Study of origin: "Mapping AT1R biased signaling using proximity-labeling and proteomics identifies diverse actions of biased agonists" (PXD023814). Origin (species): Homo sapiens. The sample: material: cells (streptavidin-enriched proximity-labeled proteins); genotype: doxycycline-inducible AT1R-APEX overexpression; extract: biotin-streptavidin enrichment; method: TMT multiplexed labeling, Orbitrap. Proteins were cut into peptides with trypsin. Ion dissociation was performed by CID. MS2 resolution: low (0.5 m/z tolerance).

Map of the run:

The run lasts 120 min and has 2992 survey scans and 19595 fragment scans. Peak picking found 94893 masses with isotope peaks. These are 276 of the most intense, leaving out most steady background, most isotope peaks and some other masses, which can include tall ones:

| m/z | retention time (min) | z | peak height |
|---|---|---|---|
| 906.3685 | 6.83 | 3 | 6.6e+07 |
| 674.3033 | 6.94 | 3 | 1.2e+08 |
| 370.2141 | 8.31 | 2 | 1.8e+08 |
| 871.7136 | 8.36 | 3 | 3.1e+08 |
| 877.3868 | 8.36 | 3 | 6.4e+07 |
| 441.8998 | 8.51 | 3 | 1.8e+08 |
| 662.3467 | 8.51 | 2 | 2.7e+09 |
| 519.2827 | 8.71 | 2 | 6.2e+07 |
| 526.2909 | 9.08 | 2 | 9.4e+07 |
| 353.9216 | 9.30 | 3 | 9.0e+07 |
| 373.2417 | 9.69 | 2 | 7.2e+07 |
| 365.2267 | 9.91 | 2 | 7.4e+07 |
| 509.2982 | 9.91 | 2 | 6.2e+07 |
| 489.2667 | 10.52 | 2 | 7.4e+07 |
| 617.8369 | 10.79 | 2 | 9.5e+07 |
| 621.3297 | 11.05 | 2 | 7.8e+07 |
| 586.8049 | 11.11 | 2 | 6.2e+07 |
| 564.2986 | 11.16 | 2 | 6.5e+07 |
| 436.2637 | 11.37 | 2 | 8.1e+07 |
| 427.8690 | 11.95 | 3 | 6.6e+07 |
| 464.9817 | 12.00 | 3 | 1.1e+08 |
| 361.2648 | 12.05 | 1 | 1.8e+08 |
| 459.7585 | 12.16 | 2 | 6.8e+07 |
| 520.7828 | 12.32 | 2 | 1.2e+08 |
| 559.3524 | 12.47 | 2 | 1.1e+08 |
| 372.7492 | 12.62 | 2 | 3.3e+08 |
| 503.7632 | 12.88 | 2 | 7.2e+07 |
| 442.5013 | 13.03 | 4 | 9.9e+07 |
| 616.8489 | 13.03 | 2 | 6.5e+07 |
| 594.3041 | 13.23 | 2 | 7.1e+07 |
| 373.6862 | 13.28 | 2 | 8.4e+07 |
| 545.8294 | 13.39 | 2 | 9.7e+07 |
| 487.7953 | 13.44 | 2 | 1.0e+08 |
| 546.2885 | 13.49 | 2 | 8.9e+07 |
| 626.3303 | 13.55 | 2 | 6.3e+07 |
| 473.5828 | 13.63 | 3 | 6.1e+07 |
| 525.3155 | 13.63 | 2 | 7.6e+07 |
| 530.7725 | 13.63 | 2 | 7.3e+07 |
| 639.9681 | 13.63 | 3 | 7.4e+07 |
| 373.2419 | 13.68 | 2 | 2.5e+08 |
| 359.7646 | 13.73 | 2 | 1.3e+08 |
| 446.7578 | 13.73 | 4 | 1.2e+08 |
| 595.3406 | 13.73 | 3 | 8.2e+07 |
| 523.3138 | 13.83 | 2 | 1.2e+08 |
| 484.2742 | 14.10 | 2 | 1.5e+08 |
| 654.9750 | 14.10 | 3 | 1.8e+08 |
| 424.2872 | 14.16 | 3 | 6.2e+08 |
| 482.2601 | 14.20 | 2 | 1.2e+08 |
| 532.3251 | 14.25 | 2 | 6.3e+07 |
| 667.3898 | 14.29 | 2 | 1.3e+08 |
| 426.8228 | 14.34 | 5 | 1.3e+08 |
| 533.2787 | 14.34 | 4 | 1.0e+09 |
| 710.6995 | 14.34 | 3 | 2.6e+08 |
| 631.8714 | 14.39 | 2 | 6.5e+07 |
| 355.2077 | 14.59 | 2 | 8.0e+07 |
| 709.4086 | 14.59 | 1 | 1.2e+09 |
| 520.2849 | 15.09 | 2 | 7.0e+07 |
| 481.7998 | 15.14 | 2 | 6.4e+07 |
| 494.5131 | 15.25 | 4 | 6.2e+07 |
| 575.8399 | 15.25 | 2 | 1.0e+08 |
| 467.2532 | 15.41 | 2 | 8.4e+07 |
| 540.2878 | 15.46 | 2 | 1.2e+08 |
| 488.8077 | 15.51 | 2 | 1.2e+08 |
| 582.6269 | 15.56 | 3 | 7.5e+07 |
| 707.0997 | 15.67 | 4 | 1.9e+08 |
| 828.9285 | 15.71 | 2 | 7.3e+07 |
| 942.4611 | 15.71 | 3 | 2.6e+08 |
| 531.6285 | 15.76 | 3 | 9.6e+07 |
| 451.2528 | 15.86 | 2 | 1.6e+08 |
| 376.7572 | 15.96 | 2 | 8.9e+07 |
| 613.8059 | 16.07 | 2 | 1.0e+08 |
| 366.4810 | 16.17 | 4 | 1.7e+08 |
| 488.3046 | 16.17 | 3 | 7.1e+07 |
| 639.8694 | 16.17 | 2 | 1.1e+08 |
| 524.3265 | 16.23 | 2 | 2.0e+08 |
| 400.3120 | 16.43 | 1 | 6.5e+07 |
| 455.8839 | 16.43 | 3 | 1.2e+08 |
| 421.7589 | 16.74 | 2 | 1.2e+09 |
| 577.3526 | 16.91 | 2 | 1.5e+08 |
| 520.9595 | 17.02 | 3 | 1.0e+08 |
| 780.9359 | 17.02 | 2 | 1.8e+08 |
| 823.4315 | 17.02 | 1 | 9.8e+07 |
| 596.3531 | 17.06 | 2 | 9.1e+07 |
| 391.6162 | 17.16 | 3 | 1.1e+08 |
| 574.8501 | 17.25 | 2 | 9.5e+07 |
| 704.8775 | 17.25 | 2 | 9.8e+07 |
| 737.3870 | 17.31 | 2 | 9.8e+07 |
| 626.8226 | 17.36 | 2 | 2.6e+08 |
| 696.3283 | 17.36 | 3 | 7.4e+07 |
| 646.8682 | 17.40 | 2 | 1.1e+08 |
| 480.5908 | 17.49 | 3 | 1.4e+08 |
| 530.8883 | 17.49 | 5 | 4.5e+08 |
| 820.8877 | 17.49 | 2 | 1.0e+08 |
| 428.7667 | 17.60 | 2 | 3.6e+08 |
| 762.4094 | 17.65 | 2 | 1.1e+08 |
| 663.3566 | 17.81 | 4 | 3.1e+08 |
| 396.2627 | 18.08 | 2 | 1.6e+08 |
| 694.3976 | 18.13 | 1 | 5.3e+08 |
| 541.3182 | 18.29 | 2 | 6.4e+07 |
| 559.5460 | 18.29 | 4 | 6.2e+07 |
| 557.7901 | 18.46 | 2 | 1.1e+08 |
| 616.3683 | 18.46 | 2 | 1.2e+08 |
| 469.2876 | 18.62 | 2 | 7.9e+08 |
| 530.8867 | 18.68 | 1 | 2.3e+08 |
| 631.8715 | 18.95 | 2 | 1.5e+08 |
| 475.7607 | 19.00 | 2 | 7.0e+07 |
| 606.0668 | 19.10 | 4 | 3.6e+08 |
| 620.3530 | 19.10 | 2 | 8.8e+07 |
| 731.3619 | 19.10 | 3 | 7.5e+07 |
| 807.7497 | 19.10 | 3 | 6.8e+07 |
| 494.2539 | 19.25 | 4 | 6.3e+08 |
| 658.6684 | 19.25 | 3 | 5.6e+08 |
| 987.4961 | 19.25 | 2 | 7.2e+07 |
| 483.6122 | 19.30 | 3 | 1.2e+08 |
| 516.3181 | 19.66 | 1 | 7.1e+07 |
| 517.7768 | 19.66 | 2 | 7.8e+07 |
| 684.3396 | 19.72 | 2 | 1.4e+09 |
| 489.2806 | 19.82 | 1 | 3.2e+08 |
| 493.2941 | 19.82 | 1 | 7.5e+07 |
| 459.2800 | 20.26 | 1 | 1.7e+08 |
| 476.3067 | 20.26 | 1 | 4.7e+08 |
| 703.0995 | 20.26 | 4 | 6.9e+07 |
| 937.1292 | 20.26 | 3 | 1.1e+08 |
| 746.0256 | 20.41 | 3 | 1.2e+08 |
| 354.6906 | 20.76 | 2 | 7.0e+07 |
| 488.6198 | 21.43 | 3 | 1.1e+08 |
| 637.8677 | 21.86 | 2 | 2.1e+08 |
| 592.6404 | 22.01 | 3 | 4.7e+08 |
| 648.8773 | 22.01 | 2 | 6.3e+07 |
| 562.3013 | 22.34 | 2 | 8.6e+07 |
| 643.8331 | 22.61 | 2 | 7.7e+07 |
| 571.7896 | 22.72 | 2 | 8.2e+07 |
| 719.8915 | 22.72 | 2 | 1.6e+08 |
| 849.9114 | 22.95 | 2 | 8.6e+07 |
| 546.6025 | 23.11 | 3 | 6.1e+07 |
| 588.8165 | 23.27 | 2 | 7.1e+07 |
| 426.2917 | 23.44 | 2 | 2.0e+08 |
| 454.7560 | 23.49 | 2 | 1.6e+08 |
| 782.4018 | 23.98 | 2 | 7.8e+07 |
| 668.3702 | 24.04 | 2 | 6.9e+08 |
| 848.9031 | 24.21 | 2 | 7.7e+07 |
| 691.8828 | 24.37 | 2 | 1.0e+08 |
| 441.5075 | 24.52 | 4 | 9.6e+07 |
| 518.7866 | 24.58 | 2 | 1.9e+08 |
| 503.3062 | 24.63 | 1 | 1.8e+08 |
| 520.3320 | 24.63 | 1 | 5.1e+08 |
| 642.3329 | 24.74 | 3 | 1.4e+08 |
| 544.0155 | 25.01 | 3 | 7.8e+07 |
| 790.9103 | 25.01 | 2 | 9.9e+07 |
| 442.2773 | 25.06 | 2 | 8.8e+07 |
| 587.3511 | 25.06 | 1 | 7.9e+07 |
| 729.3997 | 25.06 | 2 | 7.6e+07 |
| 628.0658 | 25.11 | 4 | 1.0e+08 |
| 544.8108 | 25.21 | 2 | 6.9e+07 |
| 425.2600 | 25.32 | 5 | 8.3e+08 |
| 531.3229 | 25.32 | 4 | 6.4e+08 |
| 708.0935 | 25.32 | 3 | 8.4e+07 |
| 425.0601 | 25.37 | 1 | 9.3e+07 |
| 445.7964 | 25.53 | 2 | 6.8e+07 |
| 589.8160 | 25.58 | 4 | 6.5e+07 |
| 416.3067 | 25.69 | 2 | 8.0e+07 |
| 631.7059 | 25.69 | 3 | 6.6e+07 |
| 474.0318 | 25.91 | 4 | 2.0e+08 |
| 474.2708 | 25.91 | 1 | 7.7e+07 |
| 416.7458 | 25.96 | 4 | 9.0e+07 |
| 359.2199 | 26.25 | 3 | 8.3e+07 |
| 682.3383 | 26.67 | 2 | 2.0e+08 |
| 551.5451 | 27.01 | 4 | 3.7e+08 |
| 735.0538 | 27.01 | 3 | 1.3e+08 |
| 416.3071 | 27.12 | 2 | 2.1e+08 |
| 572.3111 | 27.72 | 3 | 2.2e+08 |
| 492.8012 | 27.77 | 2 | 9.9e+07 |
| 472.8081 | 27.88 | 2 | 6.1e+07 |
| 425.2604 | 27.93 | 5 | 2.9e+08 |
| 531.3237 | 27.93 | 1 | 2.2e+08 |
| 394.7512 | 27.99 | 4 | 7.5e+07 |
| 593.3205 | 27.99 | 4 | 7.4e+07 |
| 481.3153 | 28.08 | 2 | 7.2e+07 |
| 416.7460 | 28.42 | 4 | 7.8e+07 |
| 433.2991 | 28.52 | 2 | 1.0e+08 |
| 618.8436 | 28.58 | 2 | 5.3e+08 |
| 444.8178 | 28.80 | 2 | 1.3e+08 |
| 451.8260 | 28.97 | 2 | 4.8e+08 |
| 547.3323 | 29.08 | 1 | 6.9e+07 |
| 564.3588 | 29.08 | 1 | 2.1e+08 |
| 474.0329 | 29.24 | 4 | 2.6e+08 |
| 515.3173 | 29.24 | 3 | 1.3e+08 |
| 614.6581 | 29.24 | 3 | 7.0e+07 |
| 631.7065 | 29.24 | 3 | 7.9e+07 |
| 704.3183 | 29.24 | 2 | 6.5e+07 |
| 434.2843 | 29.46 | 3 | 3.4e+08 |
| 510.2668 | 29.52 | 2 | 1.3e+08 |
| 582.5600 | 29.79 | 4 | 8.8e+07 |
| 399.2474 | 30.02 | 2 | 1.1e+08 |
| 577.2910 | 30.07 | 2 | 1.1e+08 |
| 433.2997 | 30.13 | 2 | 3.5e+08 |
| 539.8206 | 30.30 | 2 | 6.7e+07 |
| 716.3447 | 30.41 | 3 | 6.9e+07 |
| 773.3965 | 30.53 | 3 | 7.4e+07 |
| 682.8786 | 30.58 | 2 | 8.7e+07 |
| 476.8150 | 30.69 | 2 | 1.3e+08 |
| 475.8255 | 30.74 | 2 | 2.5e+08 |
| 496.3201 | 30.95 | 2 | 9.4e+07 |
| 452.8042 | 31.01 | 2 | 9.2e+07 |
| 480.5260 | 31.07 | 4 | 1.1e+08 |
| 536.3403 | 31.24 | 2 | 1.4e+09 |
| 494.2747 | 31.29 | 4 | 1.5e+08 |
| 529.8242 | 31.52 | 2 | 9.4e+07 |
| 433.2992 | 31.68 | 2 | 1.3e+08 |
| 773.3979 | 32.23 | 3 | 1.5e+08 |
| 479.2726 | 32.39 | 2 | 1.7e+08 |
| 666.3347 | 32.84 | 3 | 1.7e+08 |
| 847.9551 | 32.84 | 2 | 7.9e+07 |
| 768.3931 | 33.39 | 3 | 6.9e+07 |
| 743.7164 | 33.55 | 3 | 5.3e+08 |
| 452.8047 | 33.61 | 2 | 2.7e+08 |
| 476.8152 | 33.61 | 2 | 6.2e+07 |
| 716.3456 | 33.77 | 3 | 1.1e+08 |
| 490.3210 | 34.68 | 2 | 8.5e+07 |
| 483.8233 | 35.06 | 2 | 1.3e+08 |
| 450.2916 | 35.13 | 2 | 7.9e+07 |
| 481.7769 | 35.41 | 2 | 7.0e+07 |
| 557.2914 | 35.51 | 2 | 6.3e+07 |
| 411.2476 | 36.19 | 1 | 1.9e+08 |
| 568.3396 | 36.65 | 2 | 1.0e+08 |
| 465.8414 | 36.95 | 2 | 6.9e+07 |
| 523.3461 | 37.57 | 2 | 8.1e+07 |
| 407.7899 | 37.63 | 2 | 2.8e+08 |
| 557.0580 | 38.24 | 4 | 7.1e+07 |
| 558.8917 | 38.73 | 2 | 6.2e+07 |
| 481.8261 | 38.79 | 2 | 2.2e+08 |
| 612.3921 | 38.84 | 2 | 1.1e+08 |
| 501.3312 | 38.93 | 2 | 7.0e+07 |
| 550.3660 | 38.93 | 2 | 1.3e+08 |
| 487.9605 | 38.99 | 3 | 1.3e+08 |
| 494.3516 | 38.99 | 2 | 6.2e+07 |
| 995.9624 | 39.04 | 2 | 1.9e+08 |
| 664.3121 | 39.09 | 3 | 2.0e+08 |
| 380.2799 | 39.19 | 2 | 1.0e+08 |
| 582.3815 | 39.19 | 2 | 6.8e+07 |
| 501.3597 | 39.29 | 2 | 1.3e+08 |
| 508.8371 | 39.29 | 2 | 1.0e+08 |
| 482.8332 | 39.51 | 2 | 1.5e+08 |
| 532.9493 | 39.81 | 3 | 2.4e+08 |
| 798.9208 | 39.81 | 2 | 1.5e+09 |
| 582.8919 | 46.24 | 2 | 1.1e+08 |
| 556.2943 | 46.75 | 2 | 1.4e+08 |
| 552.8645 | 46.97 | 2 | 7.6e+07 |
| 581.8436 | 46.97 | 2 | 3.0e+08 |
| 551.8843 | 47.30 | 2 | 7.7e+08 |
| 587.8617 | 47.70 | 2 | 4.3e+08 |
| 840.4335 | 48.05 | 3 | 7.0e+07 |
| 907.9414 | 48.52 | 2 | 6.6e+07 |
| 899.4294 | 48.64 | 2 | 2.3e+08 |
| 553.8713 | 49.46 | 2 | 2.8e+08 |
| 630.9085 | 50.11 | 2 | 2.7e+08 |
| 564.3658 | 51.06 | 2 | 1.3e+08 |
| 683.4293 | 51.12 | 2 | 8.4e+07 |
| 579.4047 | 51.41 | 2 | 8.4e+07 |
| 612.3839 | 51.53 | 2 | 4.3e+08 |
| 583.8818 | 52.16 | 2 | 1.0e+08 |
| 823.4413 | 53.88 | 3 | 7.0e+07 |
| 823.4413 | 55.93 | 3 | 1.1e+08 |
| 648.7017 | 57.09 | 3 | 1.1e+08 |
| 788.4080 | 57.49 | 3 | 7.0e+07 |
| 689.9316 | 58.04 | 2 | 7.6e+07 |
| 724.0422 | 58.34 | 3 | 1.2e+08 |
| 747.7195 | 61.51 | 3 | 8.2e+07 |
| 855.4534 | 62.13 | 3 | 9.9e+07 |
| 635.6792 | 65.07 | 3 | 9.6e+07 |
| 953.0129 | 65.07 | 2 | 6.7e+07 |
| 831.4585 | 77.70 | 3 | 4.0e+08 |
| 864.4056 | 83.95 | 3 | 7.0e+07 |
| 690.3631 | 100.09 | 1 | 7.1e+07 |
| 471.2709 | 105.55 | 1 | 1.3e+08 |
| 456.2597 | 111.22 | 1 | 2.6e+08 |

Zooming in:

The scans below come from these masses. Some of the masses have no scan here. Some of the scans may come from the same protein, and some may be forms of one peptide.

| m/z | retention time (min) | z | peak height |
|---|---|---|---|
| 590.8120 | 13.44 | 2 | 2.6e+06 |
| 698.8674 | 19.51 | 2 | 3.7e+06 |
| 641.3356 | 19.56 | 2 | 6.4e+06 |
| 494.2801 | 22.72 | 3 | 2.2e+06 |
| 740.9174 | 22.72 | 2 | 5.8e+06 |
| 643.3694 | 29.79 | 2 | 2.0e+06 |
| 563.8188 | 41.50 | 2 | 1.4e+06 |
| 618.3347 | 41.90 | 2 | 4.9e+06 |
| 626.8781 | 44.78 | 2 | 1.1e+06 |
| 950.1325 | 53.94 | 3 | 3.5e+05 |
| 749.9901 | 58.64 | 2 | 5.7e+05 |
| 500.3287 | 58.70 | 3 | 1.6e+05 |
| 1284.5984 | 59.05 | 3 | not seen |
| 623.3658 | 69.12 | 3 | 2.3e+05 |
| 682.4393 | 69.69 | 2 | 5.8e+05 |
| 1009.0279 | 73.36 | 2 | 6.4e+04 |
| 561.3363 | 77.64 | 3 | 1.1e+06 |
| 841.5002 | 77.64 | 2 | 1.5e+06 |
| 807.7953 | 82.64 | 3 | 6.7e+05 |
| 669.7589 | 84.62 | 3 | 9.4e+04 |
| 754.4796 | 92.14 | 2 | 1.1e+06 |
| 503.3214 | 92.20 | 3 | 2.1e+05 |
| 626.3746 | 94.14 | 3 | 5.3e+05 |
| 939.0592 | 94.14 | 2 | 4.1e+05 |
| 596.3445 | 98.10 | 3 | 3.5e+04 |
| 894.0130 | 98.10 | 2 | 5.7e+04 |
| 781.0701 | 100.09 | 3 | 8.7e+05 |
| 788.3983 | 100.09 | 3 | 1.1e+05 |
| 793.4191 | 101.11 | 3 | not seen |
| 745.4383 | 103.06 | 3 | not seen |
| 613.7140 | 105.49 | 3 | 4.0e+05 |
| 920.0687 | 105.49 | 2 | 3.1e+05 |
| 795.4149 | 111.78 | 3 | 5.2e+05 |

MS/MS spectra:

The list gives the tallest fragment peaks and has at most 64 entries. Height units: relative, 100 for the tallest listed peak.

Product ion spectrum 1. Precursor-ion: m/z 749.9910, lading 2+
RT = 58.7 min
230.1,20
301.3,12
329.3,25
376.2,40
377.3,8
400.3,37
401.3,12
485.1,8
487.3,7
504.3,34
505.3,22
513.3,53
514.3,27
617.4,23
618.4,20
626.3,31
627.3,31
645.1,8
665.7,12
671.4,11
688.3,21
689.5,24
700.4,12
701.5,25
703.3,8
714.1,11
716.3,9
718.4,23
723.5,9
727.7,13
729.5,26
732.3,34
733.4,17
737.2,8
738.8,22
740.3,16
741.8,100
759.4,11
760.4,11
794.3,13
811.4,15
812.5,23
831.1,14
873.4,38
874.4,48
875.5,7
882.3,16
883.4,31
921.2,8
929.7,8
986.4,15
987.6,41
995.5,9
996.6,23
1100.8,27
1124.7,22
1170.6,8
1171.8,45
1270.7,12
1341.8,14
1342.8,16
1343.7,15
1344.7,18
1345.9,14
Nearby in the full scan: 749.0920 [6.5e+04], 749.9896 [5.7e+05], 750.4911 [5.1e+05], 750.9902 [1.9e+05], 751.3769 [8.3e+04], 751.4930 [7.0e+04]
Interpreted peaks: 301.3 a1 | 329.3 b1 | 376.2 y1 | 377.3 y1 M+1 | 400.3 b2 | 401.3 b2 M+1 | 487.3 y2-NH3 | 504.3 y2 | 513.3 b3 | 617.4 y3 | 626.3 b4 | 671.4 y4-NH3 | 688.3 y4 | 723.5 b5-NH3 | 741.8 p-NH3(2+) | 759.4 y5 | 811.4 b6 | 873.4 y6 | 1170.6 y9
Hits:
1) (tmt)-VALINAAIQK(tmt) 99%
Protein: Ras GTPase-activating-like protein IQGAP1 (IQGAP1, P46940)

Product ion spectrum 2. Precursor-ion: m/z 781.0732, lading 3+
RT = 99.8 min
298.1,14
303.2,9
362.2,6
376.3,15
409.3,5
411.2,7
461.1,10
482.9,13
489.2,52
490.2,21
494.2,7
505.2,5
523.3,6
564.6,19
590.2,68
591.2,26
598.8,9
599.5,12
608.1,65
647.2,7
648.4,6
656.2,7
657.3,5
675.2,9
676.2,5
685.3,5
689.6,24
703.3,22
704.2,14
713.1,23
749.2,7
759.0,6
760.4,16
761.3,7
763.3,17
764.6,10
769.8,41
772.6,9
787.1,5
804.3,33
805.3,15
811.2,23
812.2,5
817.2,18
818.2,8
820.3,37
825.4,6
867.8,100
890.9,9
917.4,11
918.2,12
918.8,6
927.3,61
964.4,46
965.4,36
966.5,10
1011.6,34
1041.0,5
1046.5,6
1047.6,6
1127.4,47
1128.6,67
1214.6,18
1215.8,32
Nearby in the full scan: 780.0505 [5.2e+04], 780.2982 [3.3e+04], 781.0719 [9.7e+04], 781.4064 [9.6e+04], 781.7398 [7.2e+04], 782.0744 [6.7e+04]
Interpreted peaks: 303.2 y2 | 362.2 a1 | 489.2 y3 | 490.2 y3 M+1 | 590.2 y4 | 591.2 y4 M+1 | 598.8 y10-H2O(2+) | 608.1 y10(2+) | 647.2 b3 | 648.4 b9(2+) | 685.3 y5-H2O | 689.6 y11(2+) | 703.3 y5 | 713.1 b10(2+) | 760.4 b4 or b11-H2O(2+) | 763.3 y12(2+) | 769.8 b11(2+) | 804.3 y6 | 805.3 y6 M+1 | 820.3 b12(2+) | 917.4 y7 | 927.3 b14(2+) | 964.4 b6 | 1046.5 y8 | 1127.4 b7 | 1214.6 y10
Hits:
1) (tmt)-C(cam)WALGFYPAEITLTWQR 99%
Protein: HLA class I histocompatibility antigen, A alpha chain (HLA-A, P04439) (or a close relative)

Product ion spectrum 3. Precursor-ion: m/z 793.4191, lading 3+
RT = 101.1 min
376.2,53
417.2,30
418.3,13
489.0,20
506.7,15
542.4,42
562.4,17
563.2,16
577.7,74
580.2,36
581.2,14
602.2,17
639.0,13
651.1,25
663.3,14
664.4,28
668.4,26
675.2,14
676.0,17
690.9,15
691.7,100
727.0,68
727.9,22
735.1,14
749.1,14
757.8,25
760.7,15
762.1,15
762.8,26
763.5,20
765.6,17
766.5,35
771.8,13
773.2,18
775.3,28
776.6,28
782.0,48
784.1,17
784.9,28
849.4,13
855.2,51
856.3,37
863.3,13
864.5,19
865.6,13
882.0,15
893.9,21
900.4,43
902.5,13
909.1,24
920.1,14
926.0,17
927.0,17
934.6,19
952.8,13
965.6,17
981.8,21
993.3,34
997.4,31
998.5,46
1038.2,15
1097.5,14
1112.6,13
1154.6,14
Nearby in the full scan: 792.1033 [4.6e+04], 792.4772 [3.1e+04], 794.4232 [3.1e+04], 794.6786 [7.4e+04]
Interpreted peaks: 417.2 y3 | 580.2 y4 | 581.2 y4 M+1 | 651.1 y5 | 691.7 b11(2+) | 727.0 b12(2+) | 766.5 b5 | 782.0 b14-H2O(2+) | 855.2 y7 | 864.5 b15(2+) or b6-NH3 | 900.4 b16(2+) | 997.4 y9 | 1038.2 b18(2+) | 1154.6 b9
Hits:
1) (tmt)-LPNLVDMAAQVAAGM(ox)AYIER 99%
Protein: Tyrosine-protein kinase Fyn (FYN, P06241)

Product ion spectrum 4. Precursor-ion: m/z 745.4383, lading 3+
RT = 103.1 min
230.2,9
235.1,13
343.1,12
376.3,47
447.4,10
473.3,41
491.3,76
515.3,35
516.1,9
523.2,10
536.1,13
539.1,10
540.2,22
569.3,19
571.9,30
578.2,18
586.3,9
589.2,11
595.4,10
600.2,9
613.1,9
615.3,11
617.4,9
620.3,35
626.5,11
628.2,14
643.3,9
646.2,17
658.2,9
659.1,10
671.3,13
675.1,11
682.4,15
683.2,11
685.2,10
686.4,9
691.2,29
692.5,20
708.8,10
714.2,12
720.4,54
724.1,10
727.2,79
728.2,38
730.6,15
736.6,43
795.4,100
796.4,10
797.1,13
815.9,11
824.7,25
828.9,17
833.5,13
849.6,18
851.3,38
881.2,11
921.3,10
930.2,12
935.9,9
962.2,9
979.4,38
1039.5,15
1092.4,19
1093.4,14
Interpreted peaks: 343.1 b1 | 376.3 y1 | 491.3 y2 | 515.3 b7(2+) | 569.3 b3 | 571.9 b8(2+) | 578.2 y3 | 628.2 b9(2+) | 682.4 b4 | 691.2 y4 | 720.4 y10(2+) | 795.4 b5 | 796.4 b5 M+1 | 828.9 b12(2+) | 833.5 y12(2+) | 851.3 y5 | 930.2 b14(2+) | 979.4 y6 | 1092.4 y7 | 1093.4 y7 M+1
Hits:
1) (tmt)-LPELIPHLIQC(cam)LSDK(tmt) 99%
Protein: Transportin-1 (TNPO1, Q92973) (or a close relative)

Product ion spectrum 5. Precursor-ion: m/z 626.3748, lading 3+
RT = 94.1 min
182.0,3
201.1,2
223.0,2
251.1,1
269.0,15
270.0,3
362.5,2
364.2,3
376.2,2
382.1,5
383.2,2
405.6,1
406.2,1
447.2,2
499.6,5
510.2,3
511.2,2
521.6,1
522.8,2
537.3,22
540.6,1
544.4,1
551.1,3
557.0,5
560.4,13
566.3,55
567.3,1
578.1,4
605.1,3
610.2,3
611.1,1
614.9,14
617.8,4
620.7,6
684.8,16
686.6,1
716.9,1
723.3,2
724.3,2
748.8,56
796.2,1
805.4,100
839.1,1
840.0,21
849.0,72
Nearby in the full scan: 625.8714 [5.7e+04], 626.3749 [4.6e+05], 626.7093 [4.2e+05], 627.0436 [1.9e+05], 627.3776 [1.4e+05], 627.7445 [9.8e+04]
Interpreted peaks: 182.0 y1 | 269.0 y2 | 364.2 y3-H2O | 382.1 y3 | 383.2 y3 M+1 | 510.2 y4 | 511.2 y4 M+1 | 610.2 b4 | 611.1 b4 M+1 | 684.8 b11(2+) | 723.3 b5 | 748.8 b12(2+) | 805.4 b13(2+) | 840.0 b14-NH3(2+) or b14-H2O(2+) | 849.0 b14(2+)
Hits:
1) (tmt)-IPGLLSPHPLLQLSY 99%
Protein: Fatty acid synthase (FASN, P49327)

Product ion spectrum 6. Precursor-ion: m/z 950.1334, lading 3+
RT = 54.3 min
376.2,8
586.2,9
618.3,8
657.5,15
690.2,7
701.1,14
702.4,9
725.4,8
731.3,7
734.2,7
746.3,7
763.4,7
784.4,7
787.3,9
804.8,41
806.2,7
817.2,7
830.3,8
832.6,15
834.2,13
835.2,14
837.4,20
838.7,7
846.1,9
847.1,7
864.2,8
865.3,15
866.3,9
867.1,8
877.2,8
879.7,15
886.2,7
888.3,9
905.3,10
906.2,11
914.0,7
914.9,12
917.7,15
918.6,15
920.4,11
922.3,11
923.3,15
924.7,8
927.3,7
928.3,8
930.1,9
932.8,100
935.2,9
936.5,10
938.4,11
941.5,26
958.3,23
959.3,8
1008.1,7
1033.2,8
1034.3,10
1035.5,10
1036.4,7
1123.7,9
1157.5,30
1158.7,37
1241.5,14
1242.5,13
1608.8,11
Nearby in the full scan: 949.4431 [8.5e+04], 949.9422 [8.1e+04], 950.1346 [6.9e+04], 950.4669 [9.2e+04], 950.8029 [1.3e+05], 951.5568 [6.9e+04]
Interpreted peaks: 586.2 b3 | 701.1 b4 | 725.4 b10-H2O(2+) | 734.2 b10(2+) | 804.8 y13(2+) | 817.2 y6-NH3 | 830.3 b5 | 834.2 y6 | 837.4 b12-H2O(2+) | 846.1 b12(2+) | 888.3 y14-H2O(2+) | 958.3 b6 | 959.3 b6 M+1 | 1008.1 b15(2+) | 1157.5 y9 | 1241.5 b8 | 1242.5 b8 M+1
Hits:
1) (tmt)-DQIDEQPWPESHPIIWQSEER 90%
Protein: Leucine-rich repeat and calponin homology domain-containing protein 2 (LRCH2, Q5VUJ6)

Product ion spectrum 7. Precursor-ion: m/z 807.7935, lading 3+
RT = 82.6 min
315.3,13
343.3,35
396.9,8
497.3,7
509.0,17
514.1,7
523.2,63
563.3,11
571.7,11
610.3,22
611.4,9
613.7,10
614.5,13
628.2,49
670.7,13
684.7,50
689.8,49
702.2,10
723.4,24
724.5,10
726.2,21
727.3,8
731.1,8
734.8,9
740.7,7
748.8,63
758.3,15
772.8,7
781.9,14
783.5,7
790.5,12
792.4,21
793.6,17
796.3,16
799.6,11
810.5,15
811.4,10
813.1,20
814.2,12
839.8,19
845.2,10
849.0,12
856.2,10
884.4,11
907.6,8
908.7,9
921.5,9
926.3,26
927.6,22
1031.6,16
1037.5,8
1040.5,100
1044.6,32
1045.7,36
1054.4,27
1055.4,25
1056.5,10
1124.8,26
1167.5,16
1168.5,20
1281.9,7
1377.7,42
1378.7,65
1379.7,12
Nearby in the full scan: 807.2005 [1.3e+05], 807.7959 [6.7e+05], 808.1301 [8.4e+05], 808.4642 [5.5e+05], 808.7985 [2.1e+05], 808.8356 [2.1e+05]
Against scan 5, this peptide measures about 544.26 Da heavier. The peaks in common include that scan's b4, b5, b11(2+) and b14(2+). Shifted by that mass: scan 5's y1 to 726.2 (y6 here), y3 to 926.3 (y8 here), y4 to 1054.4 (y9 here).
Interpreted peaks: 343.3 b1 | 497.3 b3 | 523.2 b8(2+) | 563.3 y5 | 610.3 b4 | 611.4 b4 M+1 | 628.2 b10(2+) | 684.7 b11(2+) | 689.8 y12(2+) | 723.4 b5 | 724.5 b5 M+1 | 726.2 y6 | 727.3 y6 M+1 | 748.8 b12(2+) or y13-H2O(2+) | 758.3 y13(2+) | 792.4 b6-H2O | 810.5 b6 | 849.0 b14(2+) | 907.6 b7 | 926.3 y8 | 1037.5 y9-NH3 | 1040.5 y19(2+) | 1044.6 b8 | 1054.4 y9 | 1167.5 y10 | 1377.7 y12
Hits:
1) (tmt)-IPGLLSPHPLLQLSYTATDR 99%
Protein: Fatty acid synthase (FASN, P49327)

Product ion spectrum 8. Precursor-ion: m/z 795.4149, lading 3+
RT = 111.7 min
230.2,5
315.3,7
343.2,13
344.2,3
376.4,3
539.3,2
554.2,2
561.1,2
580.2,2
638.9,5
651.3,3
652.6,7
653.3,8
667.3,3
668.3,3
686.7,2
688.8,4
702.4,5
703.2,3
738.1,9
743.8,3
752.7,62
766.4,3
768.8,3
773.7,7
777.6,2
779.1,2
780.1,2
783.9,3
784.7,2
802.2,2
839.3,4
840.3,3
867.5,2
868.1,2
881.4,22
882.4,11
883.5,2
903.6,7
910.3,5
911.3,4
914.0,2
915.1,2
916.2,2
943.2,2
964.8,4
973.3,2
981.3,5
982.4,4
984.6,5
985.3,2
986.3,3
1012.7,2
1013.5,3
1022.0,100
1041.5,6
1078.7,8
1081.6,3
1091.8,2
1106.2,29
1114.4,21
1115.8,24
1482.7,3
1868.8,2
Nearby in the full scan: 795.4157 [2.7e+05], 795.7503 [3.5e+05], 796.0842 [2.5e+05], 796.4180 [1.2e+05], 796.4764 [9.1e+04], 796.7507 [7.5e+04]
Interpreted peaks: nothing assigned
Hits: no confident match

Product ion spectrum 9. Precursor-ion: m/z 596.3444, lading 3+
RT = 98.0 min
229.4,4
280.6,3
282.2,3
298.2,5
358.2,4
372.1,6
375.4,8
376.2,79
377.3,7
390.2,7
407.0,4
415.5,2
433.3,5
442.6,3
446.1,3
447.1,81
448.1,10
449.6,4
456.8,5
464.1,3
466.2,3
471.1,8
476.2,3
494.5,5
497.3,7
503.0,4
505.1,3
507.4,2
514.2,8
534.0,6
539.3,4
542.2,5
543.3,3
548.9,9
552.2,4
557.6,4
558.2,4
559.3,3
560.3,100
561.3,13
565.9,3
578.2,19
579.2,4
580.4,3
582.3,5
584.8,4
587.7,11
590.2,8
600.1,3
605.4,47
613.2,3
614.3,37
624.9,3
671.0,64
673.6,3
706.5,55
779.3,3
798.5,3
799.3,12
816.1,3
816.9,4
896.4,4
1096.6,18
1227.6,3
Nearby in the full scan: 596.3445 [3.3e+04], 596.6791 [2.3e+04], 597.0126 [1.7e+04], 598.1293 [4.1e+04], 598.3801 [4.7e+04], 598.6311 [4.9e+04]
Interpreted peaks: 358.2 y1-H2O | 376.2 y1 | 446.1 b2-H2O | 447.1 y2 | 448.1 y2 M+1 | 456.8 b6(2+) | 464.1 b2 | 514.2 b7(2+) | 548.9 b8-H2O(2+) | 560.3 y3 | 561.3 y3 M+1 | 578.2 b3-NH3 | 579.2 b3-NH3 M+1 | 587.7 y9-H2O(2+) | 605.4 b9-H2O(2+) | 614.3 b9(2+) | 671.0 b10(2+) | 673.6 y4 | 706.5 b11(2+) | 799.3 b5 | 1096.6 b8-H2O | 1227.6 b9
Hits:
1) (tmt)-FSMGFIDSIIAK(tmt) 99%
Protein: ATP-binding cassette sub-family D member 3 (ABCD3, P28288)

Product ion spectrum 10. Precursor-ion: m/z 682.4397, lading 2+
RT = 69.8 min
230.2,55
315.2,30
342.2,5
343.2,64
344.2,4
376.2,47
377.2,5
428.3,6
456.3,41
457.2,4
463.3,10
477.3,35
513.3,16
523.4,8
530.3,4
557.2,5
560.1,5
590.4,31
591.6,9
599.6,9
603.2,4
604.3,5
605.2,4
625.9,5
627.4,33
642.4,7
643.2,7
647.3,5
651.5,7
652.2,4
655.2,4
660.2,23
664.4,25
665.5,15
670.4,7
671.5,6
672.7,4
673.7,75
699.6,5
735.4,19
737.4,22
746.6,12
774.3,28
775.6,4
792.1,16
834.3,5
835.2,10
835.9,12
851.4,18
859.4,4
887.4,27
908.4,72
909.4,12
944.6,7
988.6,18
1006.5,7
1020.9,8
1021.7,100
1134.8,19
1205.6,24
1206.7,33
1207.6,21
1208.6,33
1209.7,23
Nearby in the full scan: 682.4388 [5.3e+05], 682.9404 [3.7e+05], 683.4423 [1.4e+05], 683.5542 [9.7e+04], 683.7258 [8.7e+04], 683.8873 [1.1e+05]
Interpreted peaks: 315.2 a1 | 343.2 b1 | 376.2 y1 | 377.2 y1 M+1 | 428.3 a2 | 456.3 b2 | 457.2 b2 M+1 | 477.3 y2 | 513.3 b3 | 590.4 y3 | 627.4 b4 | 673.7 p-H2O(2+) | 737.4 y4 | 774.3 b5 | 851.4 y5 | 887.4 b6 | 908.4 y6 | 909.4 y6 M+1 | 988.6 b7 | 1021.7 y7
Hits:
1) (tmt)-ILGNFLTK(tmt) 99%
Protein: Piezo-type mechanosensitive ion channel component 1 (PIEZO1, Q92508)

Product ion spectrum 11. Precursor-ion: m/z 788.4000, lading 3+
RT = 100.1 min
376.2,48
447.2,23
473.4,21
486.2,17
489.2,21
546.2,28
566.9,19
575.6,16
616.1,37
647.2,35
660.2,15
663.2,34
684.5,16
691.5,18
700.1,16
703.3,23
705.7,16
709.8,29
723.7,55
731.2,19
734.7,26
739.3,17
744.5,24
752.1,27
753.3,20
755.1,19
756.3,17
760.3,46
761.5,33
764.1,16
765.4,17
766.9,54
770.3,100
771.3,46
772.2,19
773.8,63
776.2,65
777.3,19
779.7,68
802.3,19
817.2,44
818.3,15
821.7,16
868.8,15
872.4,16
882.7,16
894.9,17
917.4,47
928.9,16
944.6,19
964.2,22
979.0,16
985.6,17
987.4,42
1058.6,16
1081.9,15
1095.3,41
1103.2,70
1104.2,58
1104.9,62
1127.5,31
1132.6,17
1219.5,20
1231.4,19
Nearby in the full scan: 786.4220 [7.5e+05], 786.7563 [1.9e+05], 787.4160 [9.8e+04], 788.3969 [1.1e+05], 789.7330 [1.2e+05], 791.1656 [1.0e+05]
Against scan 2, the neutral mass is about 21.98 Da heavier. Recurring here: that scan's b3, b7, y3, y5 and y7. Moved by the same mass, divided by the ion's charge: scan 2's b10(2+) to 723.7, y11(2+) to 700.1.
Interpreted peaks: 489.2 y3 | 647.2 b3 | 700.1 y11(2+) | 703.3 y5 | 723.7 b10(2+) | 760.3 b4 | 773.8 y12(2+) | 802.3 y13(2+) | 817.2 b5 | 818.3 b5 M+1 | 917.4 y7 | 928.9 b14-H2O(2+) | 987.4 y16(2+) | 1095.3 b16(2+) | 1127.5 b7 | 1219.5 y10-NH3
Hits:
1) (tmt)-C(cam)WALGFYPAEITLTWQR plus a sodium ion in place of a proton (+21.982 Da), site not determined 90%
Protein: HLA class I histocompatibility antigen, A alpha chain (HLA-A, P04439) (or a close relative)

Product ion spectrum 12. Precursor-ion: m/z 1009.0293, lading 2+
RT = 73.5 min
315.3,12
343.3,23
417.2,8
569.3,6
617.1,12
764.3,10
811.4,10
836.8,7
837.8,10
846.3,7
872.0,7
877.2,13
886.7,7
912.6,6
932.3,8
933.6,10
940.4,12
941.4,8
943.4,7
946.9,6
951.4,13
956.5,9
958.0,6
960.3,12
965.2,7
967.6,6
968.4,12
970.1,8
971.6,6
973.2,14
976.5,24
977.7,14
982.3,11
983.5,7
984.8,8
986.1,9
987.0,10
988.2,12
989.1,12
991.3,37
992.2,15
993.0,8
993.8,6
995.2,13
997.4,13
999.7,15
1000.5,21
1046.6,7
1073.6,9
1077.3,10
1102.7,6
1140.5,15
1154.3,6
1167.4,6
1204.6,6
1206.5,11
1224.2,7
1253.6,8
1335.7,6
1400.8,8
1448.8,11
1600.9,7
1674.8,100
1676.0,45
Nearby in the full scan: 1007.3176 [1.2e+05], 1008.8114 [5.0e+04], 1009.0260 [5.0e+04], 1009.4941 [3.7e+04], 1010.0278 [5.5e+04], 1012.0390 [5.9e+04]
Interpreted peaks: 315.3 a1 | 343.3 b1 | 417.2 y4 | 569.3 b3 | 617.1 y6 | 764.3 y7 | 811.4 b5 | 837.8 y15(2+) | 877.2 y8 | 912.6 a6 | 940.4 b6 | 941.4 b6 M+1 | 999.7 p-H2O(2+) | 1077.3 y10 | 1140.5 b8 | 1206.5 y11 | 1253.6 b9 | 1335.7 y12 | 1400.8 b10 | 1448.8 y13 | 1600.9 b12 | 1674.8 y15 | 1676.0 y15 M+1
Hits:
1) (tmt)-IPELEEAELFAEGQGR 99%
Protein: Piezo-type mechanosensitive ion channel component 1 (PIEZO1, Q92508)

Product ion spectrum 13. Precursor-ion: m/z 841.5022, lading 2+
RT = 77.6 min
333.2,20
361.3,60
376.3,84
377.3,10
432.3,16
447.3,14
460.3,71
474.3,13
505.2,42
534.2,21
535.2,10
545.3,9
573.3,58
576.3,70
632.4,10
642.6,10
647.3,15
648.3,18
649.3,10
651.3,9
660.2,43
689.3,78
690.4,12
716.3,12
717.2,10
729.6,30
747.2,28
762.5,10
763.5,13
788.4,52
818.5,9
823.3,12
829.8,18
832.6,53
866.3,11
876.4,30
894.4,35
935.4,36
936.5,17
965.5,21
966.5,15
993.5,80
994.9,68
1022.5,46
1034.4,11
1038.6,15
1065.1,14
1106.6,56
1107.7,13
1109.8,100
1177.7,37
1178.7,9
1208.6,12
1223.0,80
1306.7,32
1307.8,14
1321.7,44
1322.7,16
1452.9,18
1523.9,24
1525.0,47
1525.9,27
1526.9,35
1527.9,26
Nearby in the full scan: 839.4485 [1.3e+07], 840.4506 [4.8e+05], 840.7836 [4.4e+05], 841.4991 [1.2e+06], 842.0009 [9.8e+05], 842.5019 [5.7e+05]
Interpreted peaks: 333.2 a1 | 361.3 b1 | 376.3 y1 | 377.3 y1 M+1 | 432.3 a2 | 460.3 b2 | 505.2 y2 | 545.3 a3 | 573.3 b3 | 576.3 y3 | 632.4 a4 | 660.2 b4 | 689.3 y4 | 690.4 y4 M+1 | 747.2 b5 | 788.4 y5 | 832.6 p-H2O(2+) | 876.4 b6-H2O | 894.4 b6 | 935.4 y6 | 936.5 y6 M+1 | 965.5 a7 | 993.5 b7 | 1022.5 y7 | 1106.6 b8 | 1107.7 b8 M+1 | 1109.8 y8 | 1177.7 b9 | 1178.7 b9 M+1 | 1223.0 y9 | 1306.7 b10 | 1307.8 b10 M+1 | 1321.7 y10 | 1322.7 y10 M+1
Hits:
1) (tmt)-MVLSSFVLAEK(tmt) 99%
Protein: Fatty acid synthase (FASN, P49327)

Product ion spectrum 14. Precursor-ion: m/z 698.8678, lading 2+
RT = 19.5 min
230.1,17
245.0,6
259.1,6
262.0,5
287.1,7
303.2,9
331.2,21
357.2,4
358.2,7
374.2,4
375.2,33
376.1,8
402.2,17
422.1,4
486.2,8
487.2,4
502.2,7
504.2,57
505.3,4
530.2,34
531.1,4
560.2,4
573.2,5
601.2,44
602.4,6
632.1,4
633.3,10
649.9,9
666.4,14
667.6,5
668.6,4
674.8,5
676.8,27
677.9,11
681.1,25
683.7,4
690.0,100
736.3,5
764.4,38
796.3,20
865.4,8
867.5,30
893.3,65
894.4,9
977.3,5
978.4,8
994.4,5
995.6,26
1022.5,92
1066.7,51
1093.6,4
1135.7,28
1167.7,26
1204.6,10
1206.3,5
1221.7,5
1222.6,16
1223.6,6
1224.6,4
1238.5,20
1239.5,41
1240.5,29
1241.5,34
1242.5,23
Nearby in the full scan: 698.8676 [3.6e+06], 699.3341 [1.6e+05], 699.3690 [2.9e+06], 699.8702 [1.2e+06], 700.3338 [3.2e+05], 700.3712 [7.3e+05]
Interpreted peaks: 245.0 y2-NH3 | 262.0 y2 | 303.2 a1 | 331.2 b1 | 357.2 y3-H2O | 358.2 y3-NH3 | 374.2 a2 | 375.2 y3 | 376.1 y3 M+1 | 402.2 b2 | 486.2 y4-H2O | 502.2 a3 | 504.2 y4 | 505.3 y4 M+1 | 530.2 b3 | 531.1 b3 M+1 | 573.2 a4 | 601.2 b4 | 602.4 b4 M+1 | 633.3 y5 | 690.0 p-H2O(2+) | 764.4 b5 | 796.3 y6 | 865.4 a6 | 867.5 y7 | 893.3 b6 | 894.4 b6 M+1 | 977.3 y8-H2O | 978.4 y8-NH3 | 995.6 y8 | 1022.5 b7 | 1066.7 y9 | 1135.7 b8 | 1204.6 b9-H2O | 1222.6 b9 | 1223.6 b9 M+1
Hits:
1) (tmt)-TAQAYEELSR 99%
Protein: Piezo-type mechanosensitive ion channel component 1 (PIEZO1, Q92508)

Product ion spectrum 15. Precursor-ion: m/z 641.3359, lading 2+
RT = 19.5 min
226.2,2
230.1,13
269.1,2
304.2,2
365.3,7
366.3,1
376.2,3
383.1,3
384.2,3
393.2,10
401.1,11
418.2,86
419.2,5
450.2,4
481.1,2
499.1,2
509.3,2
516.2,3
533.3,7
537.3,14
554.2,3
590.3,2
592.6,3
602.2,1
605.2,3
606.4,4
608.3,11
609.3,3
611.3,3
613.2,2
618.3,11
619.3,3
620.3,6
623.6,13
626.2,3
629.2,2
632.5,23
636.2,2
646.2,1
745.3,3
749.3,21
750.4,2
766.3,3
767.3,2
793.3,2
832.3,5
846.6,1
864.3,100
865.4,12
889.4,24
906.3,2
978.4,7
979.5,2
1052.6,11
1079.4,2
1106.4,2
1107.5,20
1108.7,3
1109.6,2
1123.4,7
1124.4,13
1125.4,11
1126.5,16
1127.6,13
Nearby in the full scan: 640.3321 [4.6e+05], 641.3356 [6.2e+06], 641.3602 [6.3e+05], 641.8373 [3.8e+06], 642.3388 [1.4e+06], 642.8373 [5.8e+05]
Interpreted peaks: 304.2 y2 | 365.3 a1 | 393.2 b1 | 401.1 y3-NH3 | 418.2 y3 | 419.2 y3 M+1 | 450.2 b2 | 509.3 a3 | 516.2 y4-NH3 | 533.3 y4 | 537.3 b3 | 618.3 b4-H2O | 629.2 y5-NH3 | 632.5 p-H2O(2+) | 745.3 y6 | 749.3 b5 | 750.4 b5 M+1 | 832.3 y7 | 864.3 b6 | 865.4 b6 M+1 | 889.4 y8 | 978.4 b7 | 979.5 b7 M+1 | 1079.4 a8 | 1107.5 b8 | 1108.7 b8 M+1
Hits:
1) (tmt)-YGSVLDNER 99%
Protein: Ras GTPase-activating-like protein IQGAP1 (IQGAP1, P46940)

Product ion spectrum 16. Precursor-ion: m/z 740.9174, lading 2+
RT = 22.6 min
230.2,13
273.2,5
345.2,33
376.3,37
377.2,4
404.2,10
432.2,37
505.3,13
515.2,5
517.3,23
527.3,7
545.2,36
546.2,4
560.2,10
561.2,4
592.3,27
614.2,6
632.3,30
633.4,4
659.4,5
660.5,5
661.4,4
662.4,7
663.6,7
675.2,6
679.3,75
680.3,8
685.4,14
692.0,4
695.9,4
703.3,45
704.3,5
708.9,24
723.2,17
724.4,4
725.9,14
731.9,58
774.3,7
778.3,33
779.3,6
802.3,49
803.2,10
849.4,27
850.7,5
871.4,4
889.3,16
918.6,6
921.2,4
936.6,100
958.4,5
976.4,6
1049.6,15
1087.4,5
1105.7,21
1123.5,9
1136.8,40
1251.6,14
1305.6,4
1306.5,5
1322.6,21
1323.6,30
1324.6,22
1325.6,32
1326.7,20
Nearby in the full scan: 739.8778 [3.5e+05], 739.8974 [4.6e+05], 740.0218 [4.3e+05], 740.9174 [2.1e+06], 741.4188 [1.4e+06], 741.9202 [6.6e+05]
Interpreted peaks: 345.2 b1 | 376.3 y1 | 377.2 y1 M+1 | 404.2 a2 | 432.2 b2 | 505.3 y2 | 517.3 a3 | 527.3 b3-H2O | 545.2 b3 | 546.2 b3 M+1 | 592.3 y3 | 614.2 b4-H2O | 632.3 b4 | 633.4 b4 M+1 | 662.4 y4-NH3 | 679.3 y4 | 680.3 y4 M+1 | 685.4 b5-H2O | 703.3 b5 | 704.3 b5 M+1 | 731.9 p-H2O(2+) | 778.3 y5 | 779.3 y5 M+1 | 802.3 b6 | 803.2 b6 M+1 | 849.4 y6 | 871.4 b7-H2O | 889.3 b7 | 918.6 y7-H2O | 936.6 y7 | 958.4 b8-H2O | 976.4 b8 | 1049.6 y8 | 1087.4 b9-H2O | 1105.7 b9 | 1136.8 y9
Hits:
1) (tmt)-DSISAVSSEK(tmt) 99%
Protein: Microtubule-associated protein 1B (MAP1B, P46821)

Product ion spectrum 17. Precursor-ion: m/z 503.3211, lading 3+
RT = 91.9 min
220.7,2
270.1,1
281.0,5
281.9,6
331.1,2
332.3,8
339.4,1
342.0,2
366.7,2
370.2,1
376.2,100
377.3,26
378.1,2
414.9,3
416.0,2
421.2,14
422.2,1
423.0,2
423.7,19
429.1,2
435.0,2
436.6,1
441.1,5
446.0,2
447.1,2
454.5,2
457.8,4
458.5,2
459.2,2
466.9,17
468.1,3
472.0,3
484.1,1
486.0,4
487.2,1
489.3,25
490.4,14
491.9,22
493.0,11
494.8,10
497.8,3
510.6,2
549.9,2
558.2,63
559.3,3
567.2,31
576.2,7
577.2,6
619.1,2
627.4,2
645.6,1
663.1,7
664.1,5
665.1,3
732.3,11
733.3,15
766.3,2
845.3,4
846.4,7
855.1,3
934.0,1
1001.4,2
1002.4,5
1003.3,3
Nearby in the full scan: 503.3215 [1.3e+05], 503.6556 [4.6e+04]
Interpreted peaks: 332.3 y4(2+) | 376.2 y1 | 423.7 b5(2+) | 457.8 b6-H2O(2+) | 466.9 b6(2+) | 489.3 y2 | 567.2 b8(2+) | 576.2 y3 | 619.1 b3 | 732.3 b4 | 845.3 b5
Hits:
1) (tmt)-FLEIISSIK(tmt) 99%
Protein: Insulin-like growth factor 1 receptor (IGF1R, P08069)

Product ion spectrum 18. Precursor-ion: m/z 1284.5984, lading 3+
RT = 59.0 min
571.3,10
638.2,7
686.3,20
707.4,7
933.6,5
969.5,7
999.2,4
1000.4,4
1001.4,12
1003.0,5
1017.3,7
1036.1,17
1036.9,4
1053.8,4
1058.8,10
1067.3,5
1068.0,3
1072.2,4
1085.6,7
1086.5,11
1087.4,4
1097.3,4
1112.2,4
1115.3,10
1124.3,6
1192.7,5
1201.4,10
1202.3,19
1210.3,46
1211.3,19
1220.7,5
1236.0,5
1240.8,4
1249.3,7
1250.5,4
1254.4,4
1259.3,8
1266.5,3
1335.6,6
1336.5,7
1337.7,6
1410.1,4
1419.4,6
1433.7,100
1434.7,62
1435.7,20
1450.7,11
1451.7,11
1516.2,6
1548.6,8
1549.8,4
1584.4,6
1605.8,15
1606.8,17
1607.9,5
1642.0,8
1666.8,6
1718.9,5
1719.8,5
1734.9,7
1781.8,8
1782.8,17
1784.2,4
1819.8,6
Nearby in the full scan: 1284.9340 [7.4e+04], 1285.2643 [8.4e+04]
Interpreted peaks: 571.3 b3 | 686.3 b4 | 707.4 y4 | 1036.1 y17(2+) | 1058.8 b18-H2O(2+) or b18-NH3(2+) | 1086.5 y7 | 1087.4 y7 M+1 | 1115.3 b19-H2O(2+) or b19-NH3(2+) | 1201.4 y20(2+) or b21-H2O(2+) | 1210.3 b21(2+) | 1220.7 b9 | 1259.3 y21(2+) | 1335.6 b10 | 1336.5 y9 | 1433.7 y10 | 1434.7 y10 M+1 | 1450.7 b11 | 1451.7 b11 M+1 | 1548.6 y11 | 1549.8 y11 M+1 | 1605.8 y12 | 1606.8 y12 M+1 | 1666.8 b13 | 1718.9 y13 | 1719.8 y13 M+1 | 1781.8 b14 | 1819.8 y14
Hits:
1) (tmt)-LLDDISNGYDDSEDGGHTLGDPSYSYETTEK(tmt) 99%
Protein: Microtubule-associated protein 1B (MAP1B, P46821)

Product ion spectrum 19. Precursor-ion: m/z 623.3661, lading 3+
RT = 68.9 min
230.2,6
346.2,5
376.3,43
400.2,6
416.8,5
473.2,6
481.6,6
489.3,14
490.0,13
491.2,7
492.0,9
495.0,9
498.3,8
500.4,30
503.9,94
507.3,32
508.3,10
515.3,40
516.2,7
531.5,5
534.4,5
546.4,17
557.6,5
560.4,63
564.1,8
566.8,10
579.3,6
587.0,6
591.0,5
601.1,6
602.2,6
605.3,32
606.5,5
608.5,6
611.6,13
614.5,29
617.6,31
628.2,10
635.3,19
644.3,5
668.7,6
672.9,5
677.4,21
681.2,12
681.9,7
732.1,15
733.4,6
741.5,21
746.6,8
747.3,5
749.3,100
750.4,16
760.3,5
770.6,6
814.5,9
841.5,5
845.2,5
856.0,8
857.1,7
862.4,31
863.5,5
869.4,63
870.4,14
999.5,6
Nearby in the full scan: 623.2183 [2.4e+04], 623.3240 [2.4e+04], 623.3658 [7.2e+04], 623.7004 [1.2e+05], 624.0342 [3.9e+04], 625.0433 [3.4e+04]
Interpreted peaks: 376.3 y1 | 400.2 b2 | 489.3 y2-H2O | 495.0 b7-H2O(2+) | 500.4 y6(2+) | 503.9 b7(2+) | 507.3 y2 | 508.3 y2 M+1 | 515.3 b3 | 516.2 b3 M+1 | 560.4 b8(2+) | 564.1 y7(2+) | 628.2 b4 | 635.3 y3 | 677.4 y9(2+) | 681.2 b10(2+) | 741.5 b5 | 749.3 y4 | 750.4 y4 M+1 | 862.4 y5 | 863.5 y5 M+1 | 869.4 b6 | 870.4 b6 M+1 | 999.5 y6
Hits:
1) (tmt)-VADLLQHINQMK(tmt) 99%
Protein: Receptor-type tyrosine-protein phosphatase U (PTPRU, Q92729)

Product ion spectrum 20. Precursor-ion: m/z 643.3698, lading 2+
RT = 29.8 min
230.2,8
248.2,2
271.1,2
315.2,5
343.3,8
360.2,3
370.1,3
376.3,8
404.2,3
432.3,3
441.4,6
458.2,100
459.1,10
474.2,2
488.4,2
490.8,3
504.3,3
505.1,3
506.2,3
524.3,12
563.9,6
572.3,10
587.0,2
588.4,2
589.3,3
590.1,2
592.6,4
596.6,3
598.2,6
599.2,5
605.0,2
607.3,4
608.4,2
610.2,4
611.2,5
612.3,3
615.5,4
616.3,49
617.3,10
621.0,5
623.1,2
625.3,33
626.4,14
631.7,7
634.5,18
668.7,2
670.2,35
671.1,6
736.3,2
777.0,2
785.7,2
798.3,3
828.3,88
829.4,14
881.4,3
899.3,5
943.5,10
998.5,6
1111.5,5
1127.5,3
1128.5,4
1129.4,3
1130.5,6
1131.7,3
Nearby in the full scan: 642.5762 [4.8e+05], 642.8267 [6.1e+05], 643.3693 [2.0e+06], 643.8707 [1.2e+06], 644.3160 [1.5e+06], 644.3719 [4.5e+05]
Interpreted peaks: 271.1 y2-NH3 | 315.2 a1 | 343.3 b1 | 370.1 y3-NH3 | 458.2 b2 | 459.1 b2 M+1 | 598.2 y5-H2O | 616.3 y5 | 617.3 y5 M+1 | 634.5 p-H2O(2+) | 670.2 b4 | 671.1 b4 M+1 | 798.3 b5 | 828.3 y7 | 829.4 y7 M+1 | 881.4 b6-H2O | 899.3 b6 | 943.5 y8 | 998.5 b7 | 1111.5 b8
Hits:
1) (tmt)-IDPDQTVIR 99%
Protein: Zinc finger FYVE domain-containing protein 16 (ZFYVE16, Q7Z3T8)

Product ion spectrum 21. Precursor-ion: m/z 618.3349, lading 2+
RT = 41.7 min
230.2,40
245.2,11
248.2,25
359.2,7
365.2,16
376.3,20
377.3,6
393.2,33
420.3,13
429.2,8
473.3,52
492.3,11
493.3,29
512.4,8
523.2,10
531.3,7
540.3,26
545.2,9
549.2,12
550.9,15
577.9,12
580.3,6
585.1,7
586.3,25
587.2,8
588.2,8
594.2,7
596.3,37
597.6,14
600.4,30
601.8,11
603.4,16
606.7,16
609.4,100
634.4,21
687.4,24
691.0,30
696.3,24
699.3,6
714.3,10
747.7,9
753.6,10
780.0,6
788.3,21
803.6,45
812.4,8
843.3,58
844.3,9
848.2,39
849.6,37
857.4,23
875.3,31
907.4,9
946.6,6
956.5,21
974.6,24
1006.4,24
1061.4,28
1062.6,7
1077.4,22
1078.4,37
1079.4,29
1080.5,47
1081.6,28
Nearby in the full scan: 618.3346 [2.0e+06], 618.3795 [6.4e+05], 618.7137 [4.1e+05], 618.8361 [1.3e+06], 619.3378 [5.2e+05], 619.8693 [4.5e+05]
Interpreted peaks: 245.2 y2-NH3 | 365.2 a1 | 393.2 b1 | 512.4 a2 | 531.3 y5-H2O | 540.3 b2 | 549.2 y5 | 609.4 p-H2O(2+) | 687.4 b3 | 696.3 y6 | 788.3 b4 | 843.3 y7 | 844.3 y7 M+1 | 857.4 b5-H2O | 875.3 b5 | 946.6 a6 | 956.5 b6-H2O | 974.6 b6 | 1061.4 b7 | 1062.6 b7 M+1
Hits:
1) (tmt)-YFFTSVSR 99%
Protein: HLA class I histocompatibility antigen, A alpha chain (HLA-A, P04439)

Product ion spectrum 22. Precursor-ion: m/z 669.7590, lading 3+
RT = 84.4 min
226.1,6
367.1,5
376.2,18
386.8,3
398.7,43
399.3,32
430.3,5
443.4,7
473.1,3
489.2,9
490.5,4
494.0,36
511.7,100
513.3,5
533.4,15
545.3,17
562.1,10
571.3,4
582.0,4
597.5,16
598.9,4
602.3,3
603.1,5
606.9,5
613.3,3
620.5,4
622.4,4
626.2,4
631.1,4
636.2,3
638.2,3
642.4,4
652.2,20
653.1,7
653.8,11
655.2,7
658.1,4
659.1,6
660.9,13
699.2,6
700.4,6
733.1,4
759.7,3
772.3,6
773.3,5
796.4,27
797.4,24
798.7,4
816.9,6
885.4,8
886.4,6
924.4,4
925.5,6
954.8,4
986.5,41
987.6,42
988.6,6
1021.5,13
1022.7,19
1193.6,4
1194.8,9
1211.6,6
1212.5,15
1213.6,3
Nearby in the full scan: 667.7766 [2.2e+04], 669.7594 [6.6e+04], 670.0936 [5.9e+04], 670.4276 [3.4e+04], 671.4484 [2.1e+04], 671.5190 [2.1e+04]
Interpreted peaks: 376.2 y1 | 398.7 y5(2+) | 489.2 y2 | 494.0 b7(2+) | 511.7 y7(2+) | 533.4 b8-H2O(2+) | 562.1 y8(2+) | 602.3 y3 | 772.3 b5 | 796.4 y5 | 885.4 b6 | 886.4 b6 M+1 | 924.4 y6 | 986.5 b7 | 1021.5 y7 | 1193.6 b9-H2O | 1211.6 b9
Hits:
1) (tmt)-TLQSLLTPQPPLLK(tmt) 99%
Protein: Nuclear pore complex protein Nup205 (NUP205, Q92621)

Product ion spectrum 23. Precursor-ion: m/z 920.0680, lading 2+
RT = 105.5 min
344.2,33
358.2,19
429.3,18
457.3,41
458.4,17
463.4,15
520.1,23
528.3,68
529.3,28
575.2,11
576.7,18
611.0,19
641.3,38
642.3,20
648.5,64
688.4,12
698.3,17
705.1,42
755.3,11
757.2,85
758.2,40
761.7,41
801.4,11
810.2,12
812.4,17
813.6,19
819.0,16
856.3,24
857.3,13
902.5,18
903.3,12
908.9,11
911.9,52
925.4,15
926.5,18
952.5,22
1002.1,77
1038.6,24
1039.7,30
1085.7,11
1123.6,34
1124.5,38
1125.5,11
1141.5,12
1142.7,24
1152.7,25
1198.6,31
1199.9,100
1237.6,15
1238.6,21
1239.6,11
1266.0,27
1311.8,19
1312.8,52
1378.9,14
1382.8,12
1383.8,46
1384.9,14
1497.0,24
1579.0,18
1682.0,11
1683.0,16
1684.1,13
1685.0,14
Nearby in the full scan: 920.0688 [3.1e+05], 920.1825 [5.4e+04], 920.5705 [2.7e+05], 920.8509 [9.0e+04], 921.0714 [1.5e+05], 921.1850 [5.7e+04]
Interpreted peaks: 344.2 b1 | 429.3 a2 | 457.3 b2 | 458.4 b2 M+1 | 528.3 b3 | 529.3 b3 M+1 | 575.2 y5 | 641.3 b4 | 642.3 b4 M+1 | 688.4 y6 | 698.3 b5 | 755.3 b6 | 801.4 y7 | 812.4 b7 | 911.9 p-NH3(2+) | 1038.6 b9 | 1141.5 y11 | 1198.6 y12 | 1311.8 y13 | 1382.8 y14
Hits:
1) (tmt)-NLALGGGLLLLLAESR 99%
Protein: Surfeit locus protein 4 (SURF4, O15260)

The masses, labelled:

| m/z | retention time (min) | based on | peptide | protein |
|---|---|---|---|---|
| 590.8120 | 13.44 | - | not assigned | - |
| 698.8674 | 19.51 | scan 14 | (tmt)-TAQAYEELSR | PIEZO1 |
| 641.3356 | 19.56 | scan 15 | (tmt)-YGSVLDNER | IQGAP1 |
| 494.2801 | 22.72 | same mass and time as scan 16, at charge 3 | (tmt)-DSISAVSSEK(tmt) | MAP1B |
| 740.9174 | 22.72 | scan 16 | (tmt)-DSISAVSSEK(tmt) | MAP1B |
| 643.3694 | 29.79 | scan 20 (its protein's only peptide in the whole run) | (tmt)-IDPDQTVIR | ZFYVE16 (rests on one peptide) |
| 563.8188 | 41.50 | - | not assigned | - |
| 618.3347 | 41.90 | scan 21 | (tmt)-YFFTSVSR | HLA-A |
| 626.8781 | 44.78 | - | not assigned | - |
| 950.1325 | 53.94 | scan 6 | (tmt)-DQIDEQPWPESHPIIWQSEER | LRCH2 |
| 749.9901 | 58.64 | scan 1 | (tmt)-VALINAAIQK(tmt) | IQGAP1 |
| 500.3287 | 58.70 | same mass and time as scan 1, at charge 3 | (tmt)-VALINAAIQK(tmt) | IQGAP1 |
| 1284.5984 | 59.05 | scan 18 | (tmt)-LLDDISNGYDDSEDGGHTLGDPSYSYETTEK(tmt) | MAP1B |
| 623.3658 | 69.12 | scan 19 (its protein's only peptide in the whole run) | (tmt)-VADLLQHINQMK(tmt) | PTPRU (rests on one peptide) |
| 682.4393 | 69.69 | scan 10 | (tmt)-ILGNFLTK(tmt) | PIEZO1 |
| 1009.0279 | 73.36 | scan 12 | (tmt)-IPELEEAELFAEGQGR | PIEZO1 |
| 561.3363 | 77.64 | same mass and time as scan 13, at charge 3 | (tmt)-MVLSSFVLAEK(tmt) | FASN |
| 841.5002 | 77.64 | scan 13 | (tmt)-MVLSSFVLAEK(tmt) | FASN |
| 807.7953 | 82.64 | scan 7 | (tmt)-IPGLLSPHPLLQLSYTATDR | FASN |
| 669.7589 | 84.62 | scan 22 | (tmt)-TLQSLLTPQPPLLK(tmt) | NUP205 |
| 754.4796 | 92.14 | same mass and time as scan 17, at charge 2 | (tmt)-FLEIISSIK(tmt) | IGF1R |
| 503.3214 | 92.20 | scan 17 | (tmt)-FLEIISSIK(tmt) | IGF1R |
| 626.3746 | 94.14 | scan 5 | (tmt)-IPGLLSPHPLLQLSY | FASN |
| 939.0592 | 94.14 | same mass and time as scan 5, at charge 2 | (tmt)-IPGLLSPHPLLQLSY | FASN |
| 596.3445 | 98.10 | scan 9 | (tmt)-FSMGFIDSIIAK(tmt) | ABCD3 |
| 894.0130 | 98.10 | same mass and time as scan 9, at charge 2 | (tmt)-FSMGFIDSIIAK(tmt) | ABCD3 |
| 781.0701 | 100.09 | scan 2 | (tmt)-C(cam)WALGFYPAEITLTWQR | HLA-A (or a close relative) |
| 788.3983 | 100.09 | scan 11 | (tmt)-C(cam)WALGFYPAEITLTWQR and a sodium ion in place of a proton (+21.982 Da), position not fixed by the fragments | HLA-A (or a close relative) |
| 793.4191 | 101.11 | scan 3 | (tmt)-LPNLVDMAAQVAAGM(ox)AYIER | FYN |
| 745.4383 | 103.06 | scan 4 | (tmt)-LPELIPHLIQC(cam)LSDK(tmt) | TNPO1 (or a close relative) |
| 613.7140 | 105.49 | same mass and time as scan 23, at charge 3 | (tmt)-NLALGGGLLLLLAESR | SURF4 |
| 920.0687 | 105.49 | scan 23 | (tmt)-NLALGGGLLLLLAESR | SURF4 |
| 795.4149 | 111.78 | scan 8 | not assigned | - |

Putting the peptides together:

- Scans 1 and 15: 2 peptides of Ras GTPase-activating-like protein IQGAP1 (IQGAP1, P46940). These scans cover residues 17-25 and 392-401 of its 1657 residues.
- Scans 2, 11 and 21: 2 peptides of HLA class I histocompatibility antigen, A alpha chain (HLA-A, P04439). These scans cover residues 31-38 and 227-243 of its 365 residues. 1 of the peptides could also come from a close relative.
- Scans 5, 7 and 13: 3 peptides of Fatty acid synthase (FASN, P49327). These scans cover residues 1256-1275 and 2104-2114 of its 2511 residues.
- Scans 10, 12 and 14: 3 peptides of Piezo-type mechanosensitive ion channel component 1 (PIEZO1, Q92508). These scans cover residues 1656-1671, 2089-2096 and 2236-2245 of its 2521 residues.
- Scans 16 and 18: 2 peptides of Microtubule-associated protein 1B (MAP1B, P46821). These scans cover residues 1241-1250 and 1983-2013 of its 2468 residues.